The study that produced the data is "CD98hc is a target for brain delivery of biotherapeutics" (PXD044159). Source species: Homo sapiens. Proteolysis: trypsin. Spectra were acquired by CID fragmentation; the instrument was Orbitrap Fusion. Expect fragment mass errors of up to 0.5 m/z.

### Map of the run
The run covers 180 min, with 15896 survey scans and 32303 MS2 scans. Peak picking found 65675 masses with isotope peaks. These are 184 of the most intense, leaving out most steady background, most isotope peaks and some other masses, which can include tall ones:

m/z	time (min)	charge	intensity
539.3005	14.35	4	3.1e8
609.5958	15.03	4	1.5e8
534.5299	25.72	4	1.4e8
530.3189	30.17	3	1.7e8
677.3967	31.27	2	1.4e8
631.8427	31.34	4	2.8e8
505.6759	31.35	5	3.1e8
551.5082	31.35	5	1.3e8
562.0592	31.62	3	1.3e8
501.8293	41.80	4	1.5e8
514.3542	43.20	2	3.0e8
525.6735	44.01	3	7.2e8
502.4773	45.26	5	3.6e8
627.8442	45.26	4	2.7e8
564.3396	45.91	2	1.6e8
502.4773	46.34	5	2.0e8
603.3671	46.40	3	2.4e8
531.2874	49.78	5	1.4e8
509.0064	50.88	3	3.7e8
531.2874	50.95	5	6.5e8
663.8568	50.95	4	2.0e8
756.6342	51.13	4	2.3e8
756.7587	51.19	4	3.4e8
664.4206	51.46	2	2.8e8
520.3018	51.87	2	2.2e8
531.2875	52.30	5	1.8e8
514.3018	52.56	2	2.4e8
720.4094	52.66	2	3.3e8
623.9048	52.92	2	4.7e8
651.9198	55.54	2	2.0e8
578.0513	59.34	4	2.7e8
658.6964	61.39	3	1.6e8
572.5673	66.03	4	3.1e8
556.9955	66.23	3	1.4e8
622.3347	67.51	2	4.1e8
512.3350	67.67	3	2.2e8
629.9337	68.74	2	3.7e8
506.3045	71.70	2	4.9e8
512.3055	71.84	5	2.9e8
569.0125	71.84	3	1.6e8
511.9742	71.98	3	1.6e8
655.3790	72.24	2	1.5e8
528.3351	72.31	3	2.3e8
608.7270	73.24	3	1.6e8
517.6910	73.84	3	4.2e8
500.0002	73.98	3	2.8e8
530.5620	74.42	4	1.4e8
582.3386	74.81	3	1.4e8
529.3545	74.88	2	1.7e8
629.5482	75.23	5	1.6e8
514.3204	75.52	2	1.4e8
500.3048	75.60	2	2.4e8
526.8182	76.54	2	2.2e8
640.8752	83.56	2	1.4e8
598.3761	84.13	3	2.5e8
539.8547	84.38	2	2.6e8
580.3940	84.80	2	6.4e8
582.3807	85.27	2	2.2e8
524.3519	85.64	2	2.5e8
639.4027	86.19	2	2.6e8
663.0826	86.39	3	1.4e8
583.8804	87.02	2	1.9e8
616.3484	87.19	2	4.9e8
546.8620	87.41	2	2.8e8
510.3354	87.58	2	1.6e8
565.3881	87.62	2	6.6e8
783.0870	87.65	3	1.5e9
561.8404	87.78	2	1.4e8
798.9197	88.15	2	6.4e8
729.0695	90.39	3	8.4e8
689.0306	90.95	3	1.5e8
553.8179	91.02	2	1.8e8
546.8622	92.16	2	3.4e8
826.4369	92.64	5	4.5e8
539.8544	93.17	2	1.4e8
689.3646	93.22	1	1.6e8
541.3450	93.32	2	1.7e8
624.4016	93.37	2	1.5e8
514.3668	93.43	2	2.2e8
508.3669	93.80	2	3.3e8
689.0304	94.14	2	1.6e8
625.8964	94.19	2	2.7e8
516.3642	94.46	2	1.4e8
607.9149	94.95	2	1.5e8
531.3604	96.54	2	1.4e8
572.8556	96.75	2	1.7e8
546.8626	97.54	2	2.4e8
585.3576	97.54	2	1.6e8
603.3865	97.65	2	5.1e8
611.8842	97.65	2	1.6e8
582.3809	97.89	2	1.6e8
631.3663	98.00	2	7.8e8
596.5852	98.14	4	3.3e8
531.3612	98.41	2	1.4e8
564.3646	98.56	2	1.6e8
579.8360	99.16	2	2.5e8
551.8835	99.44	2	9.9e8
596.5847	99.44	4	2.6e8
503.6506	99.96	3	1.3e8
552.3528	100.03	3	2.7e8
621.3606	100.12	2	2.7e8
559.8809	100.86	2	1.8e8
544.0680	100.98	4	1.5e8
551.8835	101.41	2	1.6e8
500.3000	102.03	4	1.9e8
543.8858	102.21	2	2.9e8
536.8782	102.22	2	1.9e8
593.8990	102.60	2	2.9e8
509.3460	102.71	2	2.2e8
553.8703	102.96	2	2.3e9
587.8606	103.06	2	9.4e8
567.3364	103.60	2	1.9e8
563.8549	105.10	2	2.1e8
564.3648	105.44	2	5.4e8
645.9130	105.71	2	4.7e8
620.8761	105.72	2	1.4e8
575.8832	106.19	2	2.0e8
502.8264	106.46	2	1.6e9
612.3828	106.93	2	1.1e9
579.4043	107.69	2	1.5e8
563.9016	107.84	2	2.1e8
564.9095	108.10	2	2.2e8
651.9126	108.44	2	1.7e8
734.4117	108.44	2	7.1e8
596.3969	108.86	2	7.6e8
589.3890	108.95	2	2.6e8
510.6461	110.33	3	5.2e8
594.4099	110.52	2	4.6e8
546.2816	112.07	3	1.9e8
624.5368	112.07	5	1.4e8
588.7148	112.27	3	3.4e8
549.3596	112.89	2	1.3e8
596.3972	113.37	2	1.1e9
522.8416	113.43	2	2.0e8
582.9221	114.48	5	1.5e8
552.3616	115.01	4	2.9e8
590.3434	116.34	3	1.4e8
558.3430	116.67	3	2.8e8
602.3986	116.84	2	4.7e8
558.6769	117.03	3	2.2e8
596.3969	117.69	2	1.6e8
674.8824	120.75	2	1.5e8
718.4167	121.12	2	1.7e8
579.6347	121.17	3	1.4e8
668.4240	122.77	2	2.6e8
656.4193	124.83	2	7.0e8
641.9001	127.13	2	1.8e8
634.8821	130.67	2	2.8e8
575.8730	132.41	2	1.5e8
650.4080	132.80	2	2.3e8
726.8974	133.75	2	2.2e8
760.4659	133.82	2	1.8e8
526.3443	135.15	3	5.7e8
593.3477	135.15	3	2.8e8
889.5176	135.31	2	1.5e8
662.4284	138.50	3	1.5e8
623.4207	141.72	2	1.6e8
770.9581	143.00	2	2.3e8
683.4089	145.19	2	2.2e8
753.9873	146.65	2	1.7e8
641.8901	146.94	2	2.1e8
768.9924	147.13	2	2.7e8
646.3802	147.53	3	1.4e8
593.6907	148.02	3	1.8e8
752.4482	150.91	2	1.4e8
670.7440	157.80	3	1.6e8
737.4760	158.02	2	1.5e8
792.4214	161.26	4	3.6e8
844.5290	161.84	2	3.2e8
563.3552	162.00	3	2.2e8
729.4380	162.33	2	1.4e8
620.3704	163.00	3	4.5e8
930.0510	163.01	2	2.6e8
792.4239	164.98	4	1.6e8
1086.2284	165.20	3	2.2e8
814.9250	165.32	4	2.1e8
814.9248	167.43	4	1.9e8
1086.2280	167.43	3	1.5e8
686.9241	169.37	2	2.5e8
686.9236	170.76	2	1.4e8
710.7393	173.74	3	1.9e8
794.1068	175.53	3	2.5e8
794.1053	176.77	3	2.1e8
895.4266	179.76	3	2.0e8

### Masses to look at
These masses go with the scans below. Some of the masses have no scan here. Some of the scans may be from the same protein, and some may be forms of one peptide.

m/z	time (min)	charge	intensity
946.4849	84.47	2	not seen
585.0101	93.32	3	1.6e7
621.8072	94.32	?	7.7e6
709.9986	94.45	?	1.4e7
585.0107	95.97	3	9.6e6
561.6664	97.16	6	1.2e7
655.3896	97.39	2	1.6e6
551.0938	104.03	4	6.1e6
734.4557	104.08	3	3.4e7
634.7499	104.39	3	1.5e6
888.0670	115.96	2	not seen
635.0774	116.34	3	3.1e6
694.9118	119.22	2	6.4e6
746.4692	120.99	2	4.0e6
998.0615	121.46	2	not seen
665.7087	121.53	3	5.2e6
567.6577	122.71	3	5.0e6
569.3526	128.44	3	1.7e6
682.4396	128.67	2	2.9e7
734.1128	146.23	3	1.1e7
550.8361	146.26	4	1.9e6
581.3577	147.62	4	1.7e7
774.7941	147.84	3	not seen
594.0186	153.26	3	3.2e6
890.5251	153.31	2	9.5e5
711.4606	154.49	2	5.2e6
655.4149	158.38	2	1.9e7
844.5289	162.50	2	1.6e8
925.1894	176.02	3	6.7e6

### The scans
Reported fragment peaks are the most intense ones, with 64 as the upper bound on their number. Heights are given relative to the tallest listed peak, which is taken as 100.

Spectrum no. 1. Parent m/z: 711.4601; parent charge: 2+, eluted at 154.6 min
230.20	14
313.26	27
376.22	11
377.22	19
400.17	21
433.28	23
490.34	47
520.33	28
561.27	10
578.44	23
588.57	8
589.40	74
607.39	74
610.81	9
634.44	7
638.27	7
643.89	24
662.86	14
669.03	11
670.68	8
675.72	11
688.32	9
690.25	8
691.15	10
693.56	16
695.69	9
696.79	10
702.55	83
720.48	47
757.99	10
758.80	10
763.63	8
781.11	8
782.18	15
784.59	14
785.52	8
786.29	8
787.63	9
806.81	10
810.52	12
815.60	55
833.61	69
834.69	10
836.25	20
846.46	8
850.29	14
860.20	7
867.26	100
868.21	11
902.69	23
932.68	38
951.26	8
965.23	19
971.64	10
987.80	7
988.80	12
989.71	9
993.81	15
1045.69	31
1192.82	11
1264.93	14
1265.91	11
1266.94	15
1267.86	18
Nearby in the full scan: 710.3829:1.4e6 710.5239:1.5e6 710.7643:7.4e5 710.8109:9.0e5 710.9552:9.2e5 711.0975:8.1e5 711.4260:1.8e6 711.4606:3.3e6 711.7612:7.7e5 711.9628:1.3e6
Shortlist: {"(tmt)-FLVLISSGK(tmt)": 0.99}
From: Collagen alpha-3(VI) chain (COL6A3, P12111)
Annotated peaks: 376.22 is y1, 377.22 is b1, 433.28 is y2, 490.34 is b2, 520.33 is y3, 589.40 is b3, 607.39 is y4, 720.48 is y5, 787.63 is a5, 815.60 is b5, 833.61 is y6, 834.69 is y6 iso1, 902.69 is b6, 932.68 is y7, 971.64 is b7-H2O, 1045.69 is y8

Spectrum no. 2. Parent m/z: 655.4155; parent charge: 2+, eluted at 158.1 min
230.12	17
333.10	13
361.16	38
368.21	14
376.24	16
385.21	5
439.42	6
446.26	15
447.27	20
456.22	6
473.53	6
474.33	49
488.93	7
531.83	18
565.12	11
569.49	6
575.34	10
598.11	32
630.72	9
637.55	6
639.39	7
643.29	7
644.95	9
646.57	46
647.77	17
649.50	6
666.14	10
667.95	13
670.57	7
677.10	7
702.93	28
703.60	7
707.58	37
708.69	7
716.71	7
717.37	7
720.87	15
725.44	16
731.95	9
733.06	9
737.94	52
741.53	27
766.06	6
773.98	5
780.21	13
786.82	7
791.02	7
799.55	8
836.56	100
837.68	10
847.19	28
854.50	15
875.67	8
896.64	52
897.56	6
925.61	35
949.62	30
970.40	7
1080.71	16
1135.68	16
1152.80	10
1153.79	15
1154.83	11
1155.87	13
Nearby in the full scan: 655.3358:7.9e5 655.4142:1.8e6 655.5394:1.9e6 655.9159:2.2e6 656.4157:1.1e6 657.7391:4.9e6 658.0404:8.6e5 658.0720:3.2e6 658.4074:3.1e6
Shortlist: {"(tmt)-MLPGLLAPLR": 0.99}
From: Collagen alpha-3(VI) chain (COL6A3, P12111)
Annotated peaks: 361.16 is b1, 368.21 is y3-NH3, 385.21 is y3, 439.42 is y4-NH3, 446.26 is a2, 474.33 is b2, 569.49 is y5, 646.57 is prec-H2O++, 741.53 is b5, 836.56 is y8, 837.68 is y8 iso1, 854.50 is b6, 925.61 is b7, 949.62 is y9, 1135.68 is b9

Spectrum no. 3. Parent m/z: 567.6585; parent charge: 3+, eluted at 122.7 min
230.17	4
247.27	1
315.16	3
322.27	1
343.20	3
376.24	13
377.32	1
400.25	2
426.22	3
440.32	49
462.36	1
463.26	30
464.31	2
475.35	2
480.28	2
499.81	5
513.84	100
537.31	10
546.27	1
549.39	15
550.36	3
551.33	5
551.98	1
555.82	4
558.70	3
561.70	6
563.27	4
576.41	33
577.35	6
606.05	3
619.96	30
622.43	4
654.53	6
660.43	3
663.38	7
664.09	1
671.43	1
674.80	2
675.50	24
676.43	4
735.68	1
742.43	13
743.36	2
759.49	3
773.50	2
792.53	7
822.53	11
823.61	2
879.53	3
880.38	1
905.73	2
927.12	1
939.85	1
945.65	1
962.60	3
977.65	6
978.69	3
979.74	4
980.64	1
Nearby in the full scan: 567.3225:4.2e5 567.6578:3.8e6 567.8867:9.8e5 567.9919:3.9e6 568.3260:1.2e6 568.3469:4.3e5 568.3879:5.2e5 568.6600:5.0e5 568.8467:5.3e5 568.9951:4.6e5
Shortlist: {"(tmt)-MFYAHFVLSK(tmt)": 0.99}
From: Double-strand-break repair protein rad21 homolog (RAD21, O60216)
Annotated peaks: 376.24 is y1, 377.32 is y1 iso1, 440.32 is b5++, 463.26 is y2, 464.31 is y2 iso1, 513.84 is b6++, 563.27 is b7++, 576.41 is y3, 577.35 is y3 iso1, 619.96 is b8++, 663.38 is b9++, 675.50 is y4, 676.43 is y4 iso1, 742.43 is b4, 743.36 is b4 iso1, 822.53 is y5, 823.61 is y5 iso1, 879.53 is b5, 880.38 is b5 iso1

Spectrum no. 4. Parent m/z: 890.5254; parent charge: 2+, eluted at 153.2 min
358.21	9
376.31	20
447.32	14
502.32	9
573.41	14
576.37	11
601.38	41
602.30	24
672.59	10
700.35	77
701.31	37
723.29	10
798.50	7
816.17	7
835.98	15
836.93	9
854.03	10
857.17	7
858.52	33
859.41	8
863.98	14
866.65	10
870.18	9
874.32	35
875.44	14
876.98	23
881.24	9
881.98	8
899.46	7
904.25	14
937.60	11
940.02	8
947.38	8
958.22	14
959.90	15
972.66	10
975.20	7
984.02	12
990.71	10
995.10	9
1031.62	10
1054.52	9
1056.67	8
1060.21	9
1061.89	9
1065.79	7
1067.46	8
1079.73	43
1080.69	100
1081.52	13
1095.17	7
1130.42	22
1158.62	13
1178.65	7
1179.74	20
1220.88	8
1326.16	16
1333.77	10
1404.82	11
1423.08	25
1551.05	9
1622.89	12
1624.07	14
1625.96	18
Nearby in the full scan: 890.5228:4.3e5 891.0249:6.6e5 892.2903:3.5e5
Shortlist: {"(tmt)-QSGVVPFIFQ(deam)AK(tmt)": 0.99}
From: Collagen alpha-3(VI) chain (COL6A3, P12111)
Annotated peaks: 358.21 is b1, 376.31 is y1, 447.32 is y2, 502.32 is b3, 573.41 is a4, 576.37 is y3, 601.38 is b4, 700.35 is b5, 701.31 is b5 iso1, 1080.69 is y7, 1081.52 is y7 iso1, 1179.74 is y8, 1333.77 is b10, 1404.82 is b11

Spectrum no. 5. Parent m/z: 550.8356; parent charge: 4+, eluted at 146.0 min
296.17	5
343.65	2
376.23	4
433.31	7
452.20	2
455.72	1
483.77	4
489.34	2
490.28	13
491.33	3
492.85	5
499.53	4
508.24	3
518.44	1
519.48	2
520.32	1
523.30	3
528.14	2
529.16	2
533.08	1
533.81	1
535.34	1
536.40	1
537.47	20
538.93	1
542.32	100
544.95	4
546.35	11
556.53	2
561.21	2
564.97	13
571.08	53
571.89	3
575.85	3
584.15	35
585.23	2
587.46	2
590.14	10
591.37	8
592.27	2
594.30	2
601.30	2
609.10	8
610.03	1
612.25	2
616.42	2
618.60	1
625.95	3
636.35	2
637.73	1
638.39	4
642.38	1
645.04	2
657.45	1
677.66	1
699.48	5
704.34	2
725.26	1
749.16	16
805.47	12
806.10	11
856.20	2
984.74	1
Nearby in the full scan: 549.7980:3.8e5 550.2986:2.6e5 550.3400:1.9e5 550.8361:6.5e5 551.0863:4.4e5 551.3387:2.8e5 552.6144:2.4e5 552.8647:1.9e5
Shortlist: {"(tmt)-LDQRVPQIAFVITGGK(tmt)": 0.99}
From: Collagen alpha-3(VI) chain (COL6A3, P12111)
Annotated peaks: 296.17 is y4++, 376.23 is y1, 433.31 is y2, 490.28 is y3, 491.33 is y3 iso1, 546.35 is prec-H2O++++, 590.14 is b8++, 625.95 is b9++, 699.48 is b10++, 749.16 is b11++, 805.47 is b12++, 856.20 is b13++

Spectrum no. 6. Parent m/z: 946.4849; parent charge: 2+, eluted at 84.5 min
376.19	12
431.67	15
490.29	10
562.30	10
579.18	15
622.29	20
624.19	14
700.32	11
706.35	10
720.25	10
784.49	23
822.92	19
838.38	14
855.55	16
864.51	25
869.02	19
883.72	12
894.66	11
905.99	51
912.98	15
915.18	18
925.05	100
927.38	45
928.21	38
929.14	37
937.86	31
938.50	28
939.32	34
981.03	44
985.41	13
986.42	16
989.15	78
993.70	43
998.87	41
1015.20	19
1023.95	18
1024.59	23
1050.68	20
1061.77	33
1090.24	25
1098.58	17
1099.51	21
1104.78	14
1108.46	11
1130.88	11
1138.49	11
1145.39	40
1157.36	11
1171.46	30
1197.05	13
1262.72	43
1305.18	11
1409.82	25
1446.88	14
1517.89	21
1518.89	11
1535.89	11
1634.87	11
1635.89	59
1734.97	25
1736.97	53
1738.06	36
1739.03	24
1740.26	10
Shortlist: {"TRPEFYLNSYMNK(tmt)": 0.65}
From: Collagen alpha-3(VI) chain (COL6A3, P12111), if the peptide is right
Annotated peaks: 376.19 is y1, 490.29 is y2, 784.49 is y4, 937.86 is prec-H2O++, 985.41 is y6, 1098.58 is y7, 1108.46 is b9, 1634.87 is y11

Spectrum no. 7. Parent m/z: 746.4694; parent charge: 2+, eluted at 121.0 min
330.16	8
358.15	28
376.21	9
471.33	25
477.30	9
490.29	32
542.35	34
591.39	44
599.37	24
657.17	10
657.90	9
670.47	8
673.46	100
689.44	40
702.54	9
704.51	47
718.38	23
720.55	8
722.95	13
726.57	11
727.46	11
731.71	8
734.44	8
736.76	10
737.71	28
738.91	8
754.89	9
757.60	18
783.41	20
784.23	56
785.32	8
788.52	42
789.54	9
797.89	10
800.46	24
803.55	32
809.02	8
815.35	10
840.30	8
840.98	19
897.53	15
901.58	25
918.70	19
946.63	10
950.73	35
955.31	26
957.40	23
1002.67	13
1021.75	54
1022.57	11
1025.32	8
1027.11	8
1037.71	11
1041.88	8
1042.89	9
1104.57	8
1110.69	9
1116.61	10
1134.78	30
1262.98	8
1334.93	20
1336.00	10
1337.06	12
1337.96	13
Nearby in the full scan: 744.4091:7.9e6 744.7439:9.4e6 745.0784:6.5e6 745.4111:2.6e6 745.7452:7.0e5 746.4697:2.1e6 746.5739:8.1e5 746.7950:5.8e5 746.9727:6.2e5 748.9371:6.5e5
Shortlist: {"(tmt)-QIAFVITGGK(tmt)": 0.99}
From: Collagen alpha-3(VI) chain (COL6A3, P12111)
Annotated peaks: 330.16 is a1, 376.21 is y1, 471.33 is b2, 490.29 is y3, 542.35 is b3, 591.39 is y4, 689.44 is b4, 704.51 is y5, 737.71 is prec-H2O++, 788.52 is b5, 789.54 is b5 iso1, 803.55 is y6, 901.58 is b6, 950.73 is y7, 1002.67 is b7, 1021.75 is y8, 1022.57 is y8 iso1, 1116.61 is b9, 1134.78 is y9

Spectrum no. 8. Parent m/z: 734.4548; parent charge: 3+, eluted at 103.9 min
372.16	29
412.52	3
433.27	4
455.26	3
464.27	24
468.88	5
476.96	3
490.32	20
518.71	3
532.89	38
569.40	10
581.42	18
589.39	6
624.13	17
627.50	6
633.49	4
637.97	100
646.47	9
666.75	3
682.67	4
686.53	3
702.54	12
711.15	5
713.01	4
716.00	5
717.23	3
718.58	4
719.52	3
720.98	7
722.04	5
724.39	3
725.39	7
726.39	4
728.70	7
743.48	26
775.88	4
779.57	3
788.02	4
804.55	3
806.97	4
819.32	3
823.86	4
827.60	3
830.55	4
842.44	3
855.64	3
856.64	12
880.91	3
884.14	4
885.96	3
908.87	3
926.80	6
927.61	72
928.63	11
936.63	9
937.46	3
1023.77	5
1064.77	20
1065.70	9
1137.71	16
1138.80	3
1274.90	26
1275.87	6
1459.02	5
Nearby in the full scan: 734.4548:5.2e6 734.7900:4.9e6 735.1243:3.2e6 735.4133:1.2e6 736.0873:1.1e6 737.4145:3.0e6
Shortlist: {"(tmt)-RLQPVLQPLPSPGVGGK(tmt)": 0.99}
From: Collagen alpha-3(VI) chain (COL6A3, P12111)
Annotated peaks: 372.16 is y6++, 433.27 is y2, 464.27 is y8++, 468.88 is b6++, 490.32 is y3, 532.89 is b7++, 569.40 is y10++, 581.42 is b8++, 589.39 is y4, 627.50 is b3, 633.49 is y11++, 637.97 is b9++, 646.47 is y5, 686.53 is b10++, 724.39 is b4, 743.48 is y6, 788.02 is y14++, 806.97 is b13++, 830.55 is y7, 856.64 is b14++, 927.61 is y8, 928.63 is y8 iso1, 936.63 is b6, 937.46 is b6 iso1, 1064.77 is b7, 1065.70 is b7 iso1, 1137.71 is y10, 1138.80 is y10 iso1, 1274.90 is b9, 1275.87 is b9 iso1, 1459.02 is b11

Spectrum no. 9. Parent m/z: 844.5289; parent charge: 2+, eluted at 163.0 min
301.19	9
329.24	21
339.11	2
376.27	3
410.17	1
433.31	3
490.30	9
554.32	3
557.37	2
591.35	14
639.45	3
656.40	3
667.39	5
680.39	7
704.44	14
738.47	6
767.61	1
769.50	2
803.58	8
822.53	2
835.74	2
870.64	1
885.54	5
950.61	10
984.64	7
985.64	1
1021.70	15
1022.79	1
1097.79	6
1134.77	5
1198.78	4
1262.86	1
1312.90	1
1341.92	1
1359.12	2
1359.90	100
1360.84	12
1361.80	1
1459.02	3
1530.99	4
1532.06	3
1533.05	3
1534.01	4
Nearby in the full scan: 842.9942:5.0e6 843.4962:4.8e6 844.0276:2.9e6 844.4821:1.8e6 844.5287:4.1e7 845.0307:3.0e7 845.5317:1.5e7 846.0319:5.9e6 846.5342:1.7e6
Relative to scan 7, this peptide measures about 196.12 Da heavier. Recurring here: scan 7's y1, y3, y4, y5, y6, y7, y8 and y9. Shifted by that mass: scan 7's b2 to 667.39 (b4 here), b3 to 738.47 (b5 here), b4 to 885.54 (b6 here), b5 to 984.64 (b7 here), b6 to 1097.79 (b8 here).
Shortlist: {"(tmt)-VPQIAFVITGGK(tmt)": 0.99}
From: Collagen alpha-3(VI) chain (COL6A3, P12111)
Annotated peaks: 301.19 is a1, 329.24 is b1, 376.27 is y1, 433.31 is y2, 490.30 is y3, 554.32 is b3, 591.35 is y4, 639.45 is a4, 667.39 is b4, 680.39 is y11++, 704.44 is y5, 738.47 is b5, 803.58 is y6, 835.74 is prec-H2O++, 885.54 is b6, 950.61 is y7, 984.64 is b7, 985.64 is b7 iso1, 1021.70 is y8, 1022.79 is y8 iso1, 1097.79 is b8, 1134.77 is y9, 1198.78 is b9, 1341.92 is y11-H2O, 1359.90 is y11, 1360.84 is y11 iso1

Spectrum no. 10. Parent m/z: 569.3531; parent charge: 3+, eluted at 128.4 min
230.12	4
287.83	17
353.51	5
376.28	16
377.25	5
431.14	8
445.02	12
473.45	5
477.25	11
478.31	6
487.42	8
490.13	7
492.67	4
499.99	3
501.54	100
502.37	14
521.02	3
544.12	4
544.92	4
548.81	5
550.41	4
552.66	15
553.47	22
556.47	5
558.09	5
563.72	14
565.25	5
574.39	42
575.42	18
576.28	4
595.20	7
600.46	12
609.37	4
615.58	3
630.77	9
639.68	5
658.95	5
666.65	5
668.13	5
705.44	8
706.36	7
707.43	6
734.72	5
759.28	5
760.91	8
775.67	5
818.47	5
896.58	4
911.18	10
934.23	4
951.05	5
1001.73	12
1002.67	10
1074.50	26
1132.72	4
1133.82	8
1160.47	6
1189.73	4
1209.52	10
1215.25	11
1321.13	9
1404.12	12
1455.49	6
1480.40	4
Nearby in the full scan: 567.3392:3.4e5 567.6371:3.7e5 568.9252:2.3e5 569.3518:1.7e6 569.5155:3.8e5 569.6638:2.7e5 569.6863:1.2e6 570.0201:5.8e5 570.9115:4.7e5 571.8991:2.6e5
Shortlist: {"(tmt)-RLEFILMPTK(tmt)": 0.99}
From: NHS-like protein 2 (NHSL2, Q5HYW2)
Annotated peaks: 287.83 is y3++, 376.28 is y1, 377.25 is y1 iso1, 445.02 is b5++, 477.25 is y2, 501.54 is b6++, 556.47 is y3-H2O, 563.72 is prec-H2O+++, 574.39 is y3, 575.42 is y3 iso1, 600.46 is a3, 615.58 is b8++, 705.44 is y4, 818.47 is y5, 1001.73 is b6, 1002.67 is b6 iso1, 1132.72 is b7, 1189.73 is y8-H2O

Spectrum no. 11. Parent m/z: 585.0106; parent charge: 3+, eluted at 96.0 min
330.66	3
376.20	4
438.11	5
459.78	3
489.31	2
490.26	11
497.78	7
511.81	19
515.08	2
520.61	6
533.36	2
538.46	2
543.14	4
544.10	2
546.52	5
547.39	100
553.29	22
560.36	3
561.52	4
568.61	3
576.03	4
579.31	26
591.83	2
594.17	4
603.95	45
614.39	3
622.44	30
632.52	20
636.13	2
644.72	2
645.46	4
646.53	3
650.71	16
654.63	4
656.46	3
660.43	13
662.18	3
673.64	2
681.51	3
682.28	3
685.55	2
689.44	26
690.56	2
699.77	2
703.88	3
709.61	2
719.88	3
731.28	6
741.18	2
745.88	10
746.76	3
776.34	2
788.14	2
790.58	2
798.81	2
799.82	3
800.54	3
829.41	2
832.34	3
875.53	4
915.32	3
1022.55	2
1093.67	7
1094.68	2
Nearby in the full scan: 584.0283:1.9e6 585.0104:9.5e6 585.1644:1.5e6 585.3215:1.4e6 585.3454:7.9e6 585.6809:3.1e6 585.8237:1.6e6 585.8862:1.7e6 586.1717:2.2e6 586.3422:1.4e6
Shortlist: {"(tmt)-RSSIMAFAIGNK(tmt)": 0.99}
From: Collagen alpha-3(VI) chain (COL6A3, P12111)
Annotated peaks: 376.20 is y1, 490.26 is y2, 511.81 is b7++, 547.39 is y3, 560.36 is b3, 579.31 is prec-H2O+++, 603.95 is b9++, 632.52 is b10++, 660.43 is y4, 689.44 is b11++, 875.53 is b6, 1022.55 is b7, 1093.67 is b8, 1094.68 is b8 iso1

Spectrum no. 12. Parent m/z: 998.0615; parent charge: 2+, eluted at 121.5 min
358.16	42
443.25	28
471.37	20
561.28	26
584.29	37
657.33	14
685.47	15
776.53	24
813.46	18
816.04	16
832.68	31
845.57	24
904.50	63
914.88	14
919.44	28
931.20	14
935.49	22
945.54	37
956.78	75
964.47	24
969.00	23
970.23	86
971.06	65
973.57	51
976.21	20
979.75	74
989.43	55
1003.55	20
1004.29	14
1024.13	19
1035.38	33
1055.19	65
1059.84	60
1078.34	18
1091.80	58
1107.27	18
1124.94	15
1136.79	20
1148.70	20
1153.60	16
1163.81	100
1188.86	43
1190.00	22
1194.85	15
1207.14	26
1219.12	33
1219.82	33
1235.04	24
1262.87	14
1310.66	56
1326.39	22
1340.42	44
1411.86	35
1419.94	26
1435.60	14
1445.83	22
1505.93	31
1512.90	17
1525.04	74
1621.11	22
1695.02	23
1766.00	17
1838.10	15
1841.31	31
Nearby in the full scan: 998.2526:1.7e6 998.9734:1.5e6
Shortlist: {"(tmt)-AGILTFC(cam)VGASQANK(tmt)": 0.99}
From: Collagen alpha-3(VI) chain (COL6A3, P12111)
Annotated peaks: 443.25 is a3, 471.37 is b3, 561.28 is y3, 584.29 is b4, 685.47 is b5, 776.53 is y5, 832.68 is b6, 904.50 is y7, 989.43 is prec-H2O++, 1003.55 is y8, 1091.80 is b8, 1148.70 is b9, 1163.81 is y9, 1219.82 is b10, 1310.66 is y10, 1411.86 is y11, 1505.93 is b13, 1525.04 is y12, 1695.02 is y14

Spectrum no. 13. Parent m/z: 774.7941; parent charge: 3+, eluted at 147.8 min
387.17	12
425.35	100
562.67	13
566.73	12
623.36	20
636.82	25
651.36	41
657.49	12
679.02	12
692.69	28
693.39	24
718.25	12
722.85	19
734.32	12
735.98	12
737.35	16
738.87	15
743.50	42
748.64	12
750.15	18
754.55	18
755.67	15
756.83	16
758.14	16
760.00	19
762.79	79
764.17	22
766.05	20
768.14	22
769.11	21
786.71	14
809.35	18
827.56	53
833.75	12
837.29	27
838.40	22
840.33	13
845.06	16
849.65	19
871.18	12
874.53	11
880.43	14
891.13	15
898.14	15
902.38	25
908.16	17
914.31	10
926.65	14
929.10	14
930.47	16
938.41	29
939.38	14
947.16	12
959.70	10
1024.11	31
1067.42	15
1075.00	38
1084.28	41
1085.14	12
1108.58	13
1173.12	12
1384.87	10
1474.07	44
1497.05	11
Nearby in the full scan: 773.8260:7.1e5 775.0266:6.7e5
Shortlist: {"(tmt)-K(tmt)ADIVFLLDGSINFRR": 0.90}
From: Collagen alpha-3(VI) chain (COL6A3, P12111)
Annotated peaks: 387.17 is b3++, 425.35 is y7++, 623.36 is b7++, 737.35 is b9++, 766.05 is b10++, 809.35 is b11++, 849.65 is y7, 1075.00 is b15++, 1474.07 is b9

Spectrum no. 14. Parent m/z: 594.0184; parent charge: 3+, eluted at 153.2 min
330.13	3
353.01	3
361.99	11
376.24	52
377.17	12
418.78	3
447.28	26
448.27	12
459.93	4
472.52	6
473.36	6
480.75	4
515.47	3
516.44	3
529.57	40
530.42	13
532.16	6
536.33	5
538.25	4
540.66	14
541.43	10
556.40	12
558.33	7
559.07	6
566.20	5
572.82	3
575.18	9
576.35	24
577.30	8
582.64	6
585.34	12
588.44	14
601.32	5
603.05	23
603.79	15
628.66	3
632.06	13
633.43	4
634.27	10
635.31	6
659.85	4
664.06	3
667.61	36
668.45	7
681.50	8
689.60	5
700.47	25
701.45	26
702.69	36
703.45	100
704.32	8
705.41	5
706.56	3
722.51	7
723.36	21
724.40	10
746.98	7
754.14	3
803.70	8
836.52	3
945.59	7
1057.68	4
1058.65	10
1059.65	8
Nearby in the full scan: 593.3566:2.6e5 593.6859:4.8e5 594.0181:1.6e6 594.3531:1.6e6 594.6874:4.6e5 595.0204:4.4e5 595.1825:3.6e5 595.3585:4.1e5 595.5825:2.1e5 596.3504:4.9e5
The same neutral mass as scan 4, in a different charge state and at about the same time. Recurring here: that scan's b4, b5, y1, y2 and y3.
Shortlist: {"(tmt)-QSGVVPFIFQ(deam)AK(tmt)": 0.98}
From: Collagen alpha-3(VI) chain (COL6A3, P12111)
Annotated peaks: 330.13 is a1, 376.24 is y1, 377.17 is y1 iso1, 418.78 is y5++, 447.28 is y2, 529.57 is b8++, 540.66 is y7++, 558.33 is y3-H2O, 576.35 is y3, 577.30 is y3 iso1, 601.32 is b4, 603.05 is b9++, 667.61 is b10++, 700.47 is b5, 702.69 is b11++, 723.36 is y4, 724.40 is y4 iso1, 836.52 is y5, 1057.68 is b8

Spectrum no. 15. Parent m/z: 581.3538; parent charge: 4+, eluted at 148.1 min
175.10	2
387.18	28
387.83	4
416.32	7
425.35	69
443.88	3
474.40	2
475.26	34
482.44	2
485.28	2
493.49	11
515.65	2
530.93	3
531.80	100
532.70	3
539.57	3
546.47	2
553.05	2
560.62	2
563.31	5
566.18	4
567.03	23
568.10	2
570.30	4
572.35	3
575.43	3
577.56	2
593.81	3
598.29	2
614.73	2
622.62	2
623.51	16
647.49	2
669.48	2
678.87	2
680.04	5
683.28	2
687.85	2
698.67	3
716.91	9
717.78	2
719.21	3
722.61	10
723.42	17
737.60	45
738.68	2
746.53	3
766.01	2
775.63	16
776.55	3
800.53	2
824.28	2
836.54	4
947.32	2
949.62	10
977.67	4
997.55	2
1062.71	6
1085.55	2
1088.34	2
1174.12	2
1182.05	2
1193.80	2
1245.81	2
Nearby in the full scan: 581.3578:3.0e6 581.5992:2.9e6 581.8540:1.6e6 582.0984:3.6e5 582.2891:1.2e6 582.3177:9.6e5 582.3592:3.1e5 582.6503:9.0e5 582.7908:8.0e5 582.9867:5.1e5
Same neutral mass as scan 13, at another charge and at about the same time. The peaks in common include scan 13's b3++, b7++, b9++, b10++ and y7++.
Shortlist: {"(tmt)-K(tmt)ADIVFLLDGSINFRR": 0.90}
From: Collagen alpha-3(VI) chain (COL6A3, P12111)
Annotated peaks: 175.10 is y1, 387.18 is b3++, 425.35 is y7++, 443.88 is b4++, 493.49 is b5++, 539.57 is y9++, 567.03 is b6++, 623.51 is b7++, 669.48 is y11++, 680.04 is b8++, 716.91 is b15+++, 719.21 is y12++, 737.60 is b9++, 766.01 is b10++, 775.63 is y13++, 800.53 is b11-H2O++, 1245.81 is b7

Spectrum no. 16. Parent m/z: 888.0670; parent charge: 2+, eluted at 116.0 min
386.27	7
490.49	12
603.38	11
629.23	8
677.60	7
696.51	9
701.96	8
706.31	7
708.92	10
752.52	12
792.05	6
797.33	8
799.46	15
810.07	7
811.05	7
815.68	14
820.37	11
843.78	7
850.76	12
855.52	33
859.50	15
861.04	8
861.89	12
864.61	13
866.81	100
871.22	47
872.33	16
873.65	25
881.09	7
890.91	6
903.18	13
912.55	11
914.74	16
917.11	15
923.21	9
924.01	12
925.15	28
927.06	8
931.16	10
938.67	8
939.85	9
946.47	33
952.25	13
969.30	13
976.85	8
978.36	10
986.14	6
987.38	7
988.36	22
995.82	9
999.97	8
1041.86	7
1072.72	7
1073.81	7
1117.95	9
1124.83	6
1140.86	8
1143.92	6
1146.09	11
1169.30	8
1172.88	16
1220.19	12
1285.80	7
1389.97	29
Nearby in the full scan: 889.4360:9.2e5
Shortlist: {"(tmt)-GVPQHLVLVLGGK(tmt)": 0.50}
From: Collagen alpha-3(VI) chain (COL6A3, P12111), if the peptide is right
Annotated peaks: 386.27 is b2, 490.49 is y3, 603.38 is y4, 815.68 is y6, 914.74 is y7, 1073.81 is b8, 1172.88 is b9, 1285.80 is b10, 1389.97 is y11

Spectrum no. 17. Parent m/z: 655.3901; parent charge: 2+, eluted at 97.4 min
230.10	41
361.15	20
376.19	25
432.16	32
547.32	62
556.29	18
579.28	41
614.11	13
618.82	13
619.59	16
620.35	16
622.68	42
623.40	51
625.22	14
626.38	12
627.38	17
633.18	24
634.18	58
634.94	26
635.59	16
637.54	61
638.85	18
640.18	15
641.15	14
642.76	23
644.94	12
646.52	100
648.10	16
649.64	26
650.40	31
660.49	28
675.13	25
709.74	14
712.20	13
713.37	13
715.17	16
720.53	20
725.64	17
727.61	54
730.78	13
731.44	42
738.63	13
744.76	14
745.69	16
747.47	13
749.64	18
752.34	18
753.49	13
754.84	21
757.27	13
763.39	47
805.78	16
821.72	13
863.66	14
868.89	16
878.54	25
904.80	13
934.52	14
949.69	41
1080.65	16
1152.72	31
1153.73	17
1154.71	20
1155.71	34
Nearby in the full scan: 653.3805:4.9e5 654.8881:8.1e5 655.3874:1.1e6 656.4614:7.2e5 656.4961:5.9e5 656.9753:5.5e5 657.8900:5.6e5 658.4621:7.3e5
Compared with scan 11, this peptide measures about 443.24 Da lighter. Shared peaks include that scan's y1, y3 and y4. Moved by the same mass: scan 11's b6 to 432.16 (b2 here), b7 to 579.28 (b3 here), b8 to 650.40 (b4 here).
Shortlist: {"(tmt)-MAFAIGNK(tmt)": 0.99}
From: Collagen alpha-3(VI) chain (COL6A3, P12111)
Annotated peaks: 361.15 is b1, 376.19 is y1, 432.16 is b2, 547.32 is y3, 579.28 is b3, 646.52 is prec-H2O++, 650.40 is b4, 660.49 is y4, 731.44 is y5, 763.39 is b5, 878.54 is y6, 934.52 is b7, 949.69 is y7

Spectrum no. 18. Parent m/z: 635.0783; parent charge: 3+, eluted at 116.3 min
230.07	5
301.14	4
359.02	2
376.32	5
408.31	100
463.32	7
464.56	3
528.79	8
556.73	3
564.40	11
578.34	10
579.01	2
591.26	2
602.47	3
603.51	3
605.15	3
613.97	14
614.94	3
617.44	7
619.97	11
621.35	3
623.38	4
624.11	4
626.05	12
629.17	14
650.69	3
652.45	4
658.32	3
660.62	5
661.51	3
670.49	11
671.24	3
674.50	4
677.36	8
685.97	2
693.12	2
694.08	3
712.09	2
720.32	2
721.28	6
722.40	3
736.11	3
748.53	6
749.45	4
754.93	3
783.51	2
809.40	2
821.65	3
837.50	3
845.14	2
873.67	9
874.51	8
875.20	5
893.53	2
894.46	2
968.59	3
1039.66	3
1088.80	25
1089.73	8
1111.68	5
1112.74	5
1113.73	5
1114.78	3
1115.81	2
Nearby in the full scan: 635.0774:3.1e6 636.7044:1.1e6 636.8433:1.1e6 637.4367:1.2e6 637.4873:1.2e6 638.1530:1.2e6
Shortlist: {"(tmt)-IK(tmt)N(deam)LQVALTSK(tmt)": 0.90, "(tmt)-IK(tmt)NLQ(deam)VALTSK(tmt)": 0.10}
Localization is not certain.
From: Collagen alpha-3(VI) chain (COL6A3, P12111)
Annotated peaks (best match): 376.32 is y1, 408.31 is b3++, 463.32 is y2, 528.79 is b5++, 564.40 is y3, 578.34 is b6++, 602.47 is y9++, 613.97 is b7++, 629.17 is prec-H2O+++, 670.49 is b8++, 748.53 is y5, 749.45 is y5 iso1, 1088.80 is y8, 1089.73 is y8 iso1

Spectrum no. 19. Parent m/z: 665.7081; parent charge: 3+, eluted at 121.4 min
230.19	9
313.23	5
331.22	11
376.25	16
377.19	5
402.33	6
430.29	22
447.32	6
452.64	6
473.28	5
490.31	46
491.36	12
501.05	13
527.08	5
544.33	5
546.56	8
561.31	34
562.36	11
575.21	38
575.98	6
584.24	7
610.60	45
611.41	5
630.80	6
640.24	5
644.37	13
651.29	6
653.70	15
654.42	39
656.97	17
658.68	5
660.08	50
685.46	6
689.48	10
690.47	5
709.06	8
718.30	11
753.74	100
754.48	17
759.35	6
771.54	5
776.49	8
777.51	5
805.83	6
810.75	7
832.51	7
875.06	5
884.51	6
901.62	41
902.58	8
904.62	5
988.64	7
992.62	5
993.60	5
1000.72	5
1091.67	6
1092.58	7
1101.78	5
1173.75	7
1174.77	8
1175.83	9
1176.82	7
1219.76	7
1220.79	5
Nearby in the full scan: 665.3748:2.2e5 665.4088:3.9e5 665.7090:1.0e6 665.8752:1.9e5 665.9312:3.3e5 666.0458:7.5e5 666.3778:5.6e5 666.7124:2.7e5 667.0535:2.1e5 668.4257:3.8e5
The same neutral mass as scan 12, at another charge and at about the same time. Recurring here: scan 12's b5, b6, b8, b10, y3, y5 and y7.
Shortlist: {"(tmt)-AGILTFC(cam)VGASQANK(tmt)": 0.99}
From: Collagen alpha-3(VI) chain (COL6A3, P12111)
Annotated peaks: 376.25 is y1, 377.19 is y1 iso1, 473.28 is y2-NH3, 490.31 is y2, 491.36 is y2 iso1, 544.33 is y3-NH3, 561.31 is y3, 562.36 is y3 iso1, 575.21 is b9++, 610.60 is b10++, 653.70 is b11++, 660.08 is prec-H2O+++, 685.46 is b5, 689.48 is y4, 690.47 is y4 iso1, 718.30 is b12++, 753.74 is b13++, 776.49 is y5, 777.51 is y5 iso1, 832.51 is b6, 904.62 is y7, 992.62 is b7, 1091.67 is b8, 1219.76 is b10, 1220.79 is b10 iso1

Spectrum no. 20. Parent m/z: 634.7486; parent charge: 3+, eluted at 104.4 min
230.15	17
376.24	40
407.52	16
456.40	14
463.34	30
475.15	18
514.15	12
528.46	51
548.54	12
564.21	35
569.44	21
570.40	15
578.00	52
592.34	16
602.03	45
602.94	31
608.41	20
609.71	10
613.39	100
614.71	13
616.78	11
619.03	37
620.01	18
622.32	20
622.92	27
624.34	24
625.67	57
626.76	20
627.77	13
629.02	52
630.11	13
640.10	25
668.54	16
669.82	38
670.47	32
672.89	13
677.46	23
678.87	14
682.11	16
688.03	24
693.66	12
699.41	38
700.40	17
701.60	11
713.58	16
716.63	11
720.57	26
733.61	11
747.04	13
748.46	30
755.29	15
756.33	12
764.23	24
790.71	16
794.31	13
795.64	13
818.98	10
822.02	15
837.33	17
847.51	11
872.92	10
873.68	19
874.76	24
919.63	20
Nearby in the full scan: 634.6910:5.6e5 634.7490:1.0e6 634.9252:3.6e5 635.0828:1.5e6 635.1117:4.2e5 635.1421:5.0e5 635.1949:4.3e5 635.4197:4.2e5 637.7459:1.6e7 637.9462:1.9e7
Relative to scan 18, the neutral mass is about 0.99 Da lighter. The peaks in common include that scan's b5++, b6++, y1, y2, y3, y5 and y9++.
Shortlist: {"(tmt)-IK(tmt)NLQVALTSK(tmt)": 0.99}
From: Collagen alpha-3(VI) chain (COL6A3, P12111)
Annotated peaks: 376.24 is y1, 463.34 is y2, 528.46 is b5++, 564.21 is y3, 578.00 is b6++, 602.03 is y9++, 613.39 is b7++, 629.02 is prec-H2O+++, 669.82 is b8++, 677.46 is y4, 720.57 is b9++, 748.46 is y5, 764.23 is b10++, 847.51 is y6

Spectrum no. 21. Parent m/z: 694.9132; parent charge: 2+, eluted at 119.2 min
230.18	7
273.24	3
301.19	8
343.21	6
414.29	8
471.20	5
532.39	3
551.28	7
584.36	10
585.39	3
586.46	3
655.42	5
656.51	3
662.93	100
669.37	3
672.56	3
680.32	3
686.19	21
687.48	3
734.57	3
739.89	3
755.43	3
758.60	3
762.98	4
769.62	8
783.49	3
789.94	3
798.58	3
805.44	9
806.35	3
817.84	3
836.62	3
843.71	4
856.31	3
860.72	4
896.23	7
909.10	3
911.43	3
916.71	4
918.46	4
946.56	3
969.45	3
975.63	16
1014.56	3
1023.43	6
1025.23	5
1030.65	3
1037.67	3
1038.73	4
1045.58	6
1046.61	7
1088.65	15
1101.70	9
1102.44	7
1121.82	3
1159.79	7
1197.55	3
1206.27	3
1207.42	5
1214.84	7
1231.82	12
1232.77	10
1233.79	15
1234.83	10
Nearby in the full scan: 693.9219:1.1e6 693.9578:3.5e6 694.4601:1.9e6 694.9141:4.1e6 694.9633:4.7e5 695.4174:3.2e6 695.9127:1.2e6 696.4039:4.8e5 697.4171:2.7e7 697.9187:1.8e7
Shortlist: {"(tmt)-ALGLANFNAIR": 0.99}
From: Collagen alpha-3(VI) chain (COL6A3, P12111)
Annotated peaks: 273.24 is a1, 301.19 is b1, 414.29 is b2, 471.20 is b3, 584.36 is b4, 585.39 is b4 iso1, 655.42 is b5, 686.19 is prec-H2O++, 769.62 is b6, 805.44 is y7, 806.35 is y7 iso1, 916.71 is b7, 918.46 is y8, 975.63 is y9, 1030.65 is b8, 1088.65 is y10, 1101.70 is b9, 1214.84 is b10

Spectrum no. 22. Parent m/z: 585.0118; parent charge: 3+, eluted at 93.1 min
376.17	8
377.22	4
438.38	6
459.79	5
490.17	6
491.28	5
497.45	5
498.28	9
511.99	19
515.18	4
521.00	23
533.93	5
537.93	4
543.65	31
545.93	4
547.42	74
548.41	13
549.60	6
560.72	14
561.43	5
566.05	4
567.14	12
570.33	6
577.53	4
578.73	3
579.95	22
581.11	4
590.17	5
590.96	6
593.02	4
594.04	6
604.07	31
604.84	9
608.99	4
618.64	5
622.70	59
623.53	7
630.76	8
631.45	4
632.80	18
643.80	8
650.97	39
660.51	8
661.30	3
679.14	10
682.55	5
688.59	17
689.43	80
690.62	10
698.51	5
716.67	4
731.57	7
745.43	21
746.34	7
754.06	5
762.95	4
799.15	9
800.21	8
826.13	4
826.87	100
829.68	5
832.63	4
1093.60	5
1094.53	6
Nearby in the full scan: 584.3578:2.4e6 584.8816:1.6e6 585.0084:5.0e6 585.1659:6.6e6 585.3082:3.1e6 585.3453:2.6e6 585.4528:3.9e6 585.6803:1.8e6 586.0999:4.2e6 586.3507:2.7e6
Same precursor as scan 11, but 3 min earlier. The peaks in common include that scan's b7++, b8, b9++, b10++, b11++, y1, y3 and y4.
Shortlist: {"(tmt)-RSSIMAFAIGNK(tmt)": 0.95}
From: Collagen alpha-3(VI) chain (COL6A3, P12111)
Annotated peaks: 376.17 is y1, 438.38 is b6++, 511.99 is b7++, 547.42 is y3, 548.41 is y3 iso1, 604.07 is b9++, 632.80 is b10++, 660.51 is y4, 689.43 is b11++, 731.57 is y5, 1093.60 is b8

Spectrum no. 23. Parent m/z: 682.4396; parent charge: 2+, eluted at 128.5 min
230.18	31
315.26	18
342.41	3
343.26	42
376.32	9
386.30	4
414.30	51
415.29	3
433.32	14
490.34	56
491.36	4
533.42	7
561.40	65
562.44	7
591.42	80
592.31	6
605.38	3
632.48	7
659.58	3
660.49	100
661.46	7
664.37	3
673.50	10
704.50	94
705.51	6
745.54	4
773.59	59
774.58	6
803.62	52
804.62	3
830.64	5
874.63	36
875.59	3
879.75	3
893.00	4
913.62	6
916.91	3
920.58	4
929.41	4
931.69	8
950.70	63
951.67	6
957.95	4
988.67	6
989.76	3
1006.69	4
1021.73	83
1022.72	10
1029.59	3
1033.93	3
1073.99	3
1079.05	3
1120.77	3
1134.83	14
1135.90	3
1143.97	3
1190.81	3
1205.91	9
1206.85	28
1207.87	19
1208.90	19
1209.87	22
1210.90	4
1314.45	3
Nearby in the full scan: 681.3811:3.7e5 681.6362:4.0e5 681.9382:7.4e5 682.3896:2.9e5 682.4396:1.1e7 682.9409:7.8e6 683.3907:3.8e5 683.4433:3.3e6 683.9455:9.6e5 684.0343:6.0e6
Compared with scan 7, the neutral mass is about 128.06 Da lighter. Recurring here: scan 7's y1, y3, y4, y5, y6, y7 and y8. Moved by the same mass: that scan's b2 to 343.26 (b1 here), b3 to 414.30 (b2 here), b4 to 561.40 (b3 here), b5 to 660.49 (b4 here), b6 to 773.59 (b5 here).
Shortlist: {"(tmt)-IAFVITGGK(tmt)": 0.99}
From: Collagen alpha-3(VI) chain (COL6A3, P12111)
Annotated peaks: 315.26 is a1, 343.26 is b1, 376.32 is y1, 386.30 is a2, 414.30 is b2, 433.32 is y2, 490.34 is y3, 491.36 is y3 iso1, 533.42 is a3, 561.40 is b3, 562.44 is b3 iso1, 591.42 is y4, 592.31 is y4 iso1, 632.48 is a4, 660.49 is b4, 661.46 is b4 iso1, 673.50 is prec-H2O++, 704.50 is y5, 705.51 is y5 iso1, 745.54 is a5, 773.59 is b5, 774.58 is b5 iso1, 803.62 is y6, 804.62 is y6 iso1, 874.63 is b6, 875.59 is b6 iso1, 913.62 is b7-H2O, 931.69 is b7, 950.70 is y7, 951.67 is y7 iso1, 988.67 is b8, 989.76 is b8 iso1, 1021.73 is y8, 1022.72 is y8 iso1

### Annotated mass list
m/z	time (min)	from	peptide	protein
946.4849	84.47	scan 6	TRPEFYLNSYMNK(tmt) (uncertain)	COL6A3, if the peptide is right
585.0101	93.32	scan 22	(tmt)-RSSIMAFAIGNK(tmt)	COL6A3
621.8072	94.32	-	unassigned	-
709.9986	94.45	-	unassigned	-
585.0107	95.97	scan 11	(tmt)-RSSIMAFAIGNK(tmt)	COL6A3
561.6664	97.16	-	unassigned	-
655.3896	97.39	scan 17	(tmt)-MAFAIGNK(tmt)	COL6A3
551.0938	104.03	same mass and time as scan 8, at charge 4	(tmt)-RLQPVLQPLPSPGVGGK(tmt)	COL6A3
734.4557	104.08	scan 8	(tmt)-RLQPVLQPLPSPGVGGK(tmt)	COL6A3
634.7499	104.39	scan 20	(tmt)-IK(tmt)NLQVALTSK(tmt)	COL6A3
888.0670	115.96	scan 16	(tmt)-GVPQHLVLVLGGK(tmt) (uncertain)	COL6A3, if the peptide is right
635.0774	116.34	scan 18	(tmt)-IK(tmt)N(deam)LQVALTSK(tmt) (site uncertain)	COL6A3
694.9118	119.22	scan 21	(tmt)-ALGLANFNAIR	COL6A3
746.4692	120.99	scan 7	(tmt)-QIAFVITGGK(tmt)	COL6A3
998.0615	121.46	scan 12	(tmt)-AGILTFC(cam)VGASQANK(tmt)	COL6A3
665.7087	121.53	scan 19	(tmt)-AGILTFC(cam)VGASQANK(tmt)	COL6A3
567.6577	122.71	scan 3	(tmt)-MFYAHFVLSK(tmt)	RAD21
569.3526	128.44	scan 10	(tmt)-RLEFILMPTK(tmt)	NHSL2
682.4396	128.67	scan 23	(tmt)-IAFVITGGK(tmt)	COL6A3
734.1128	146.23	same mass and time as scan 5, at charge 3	(tmt)-LDQRVPQIAFVITGGK(tmt)	COL6A3
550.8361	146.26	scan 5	(tmt)-LDQRVPQIAFVITGGK(tmt)	COL6A3
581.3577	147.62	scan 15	(tmt)-K(tmt)ADIVFLLDGSINFRR	COL6A3
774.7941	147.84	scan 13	(tmt)-K(tmt)ADIVFLLDGSINFRR	COL6A3
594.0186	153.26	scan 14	(tmt)-QSGVVPFIFQ(deam)AK(tmt)	COL6A3
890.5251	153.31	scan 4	(tmt)-QSGVVPFIFQ(deam)AK(tmt)	COL6A3
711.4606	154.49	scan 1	(tmt)-FLVLISSGK(tmt)	COL6A3
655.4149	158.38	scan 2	(tmt)-MLPGLLAPLR	COL6A3
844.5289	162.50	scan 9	(tmt)-VPQIAFVITGGK(tmt)	COL6A3
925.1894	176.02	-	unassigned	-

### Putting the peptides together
- Scans 1, 2, 4, 5, 7, 8, 9, 11, 12, 13, 14, 15, 17, 18, 19, 20, 21, 22 and 23: 14 peptides of Collagen alpha-3(VI) chain (COL6A3, P12111). These scans cover residues 455-465, 574-585, 616-625, 769-783, 965-976, 1215-1231, 1339-1347, 1637-1652, 1739-1754 and 2473-2483 of its 3177 residues. Scans 6 and 16 may belong here too.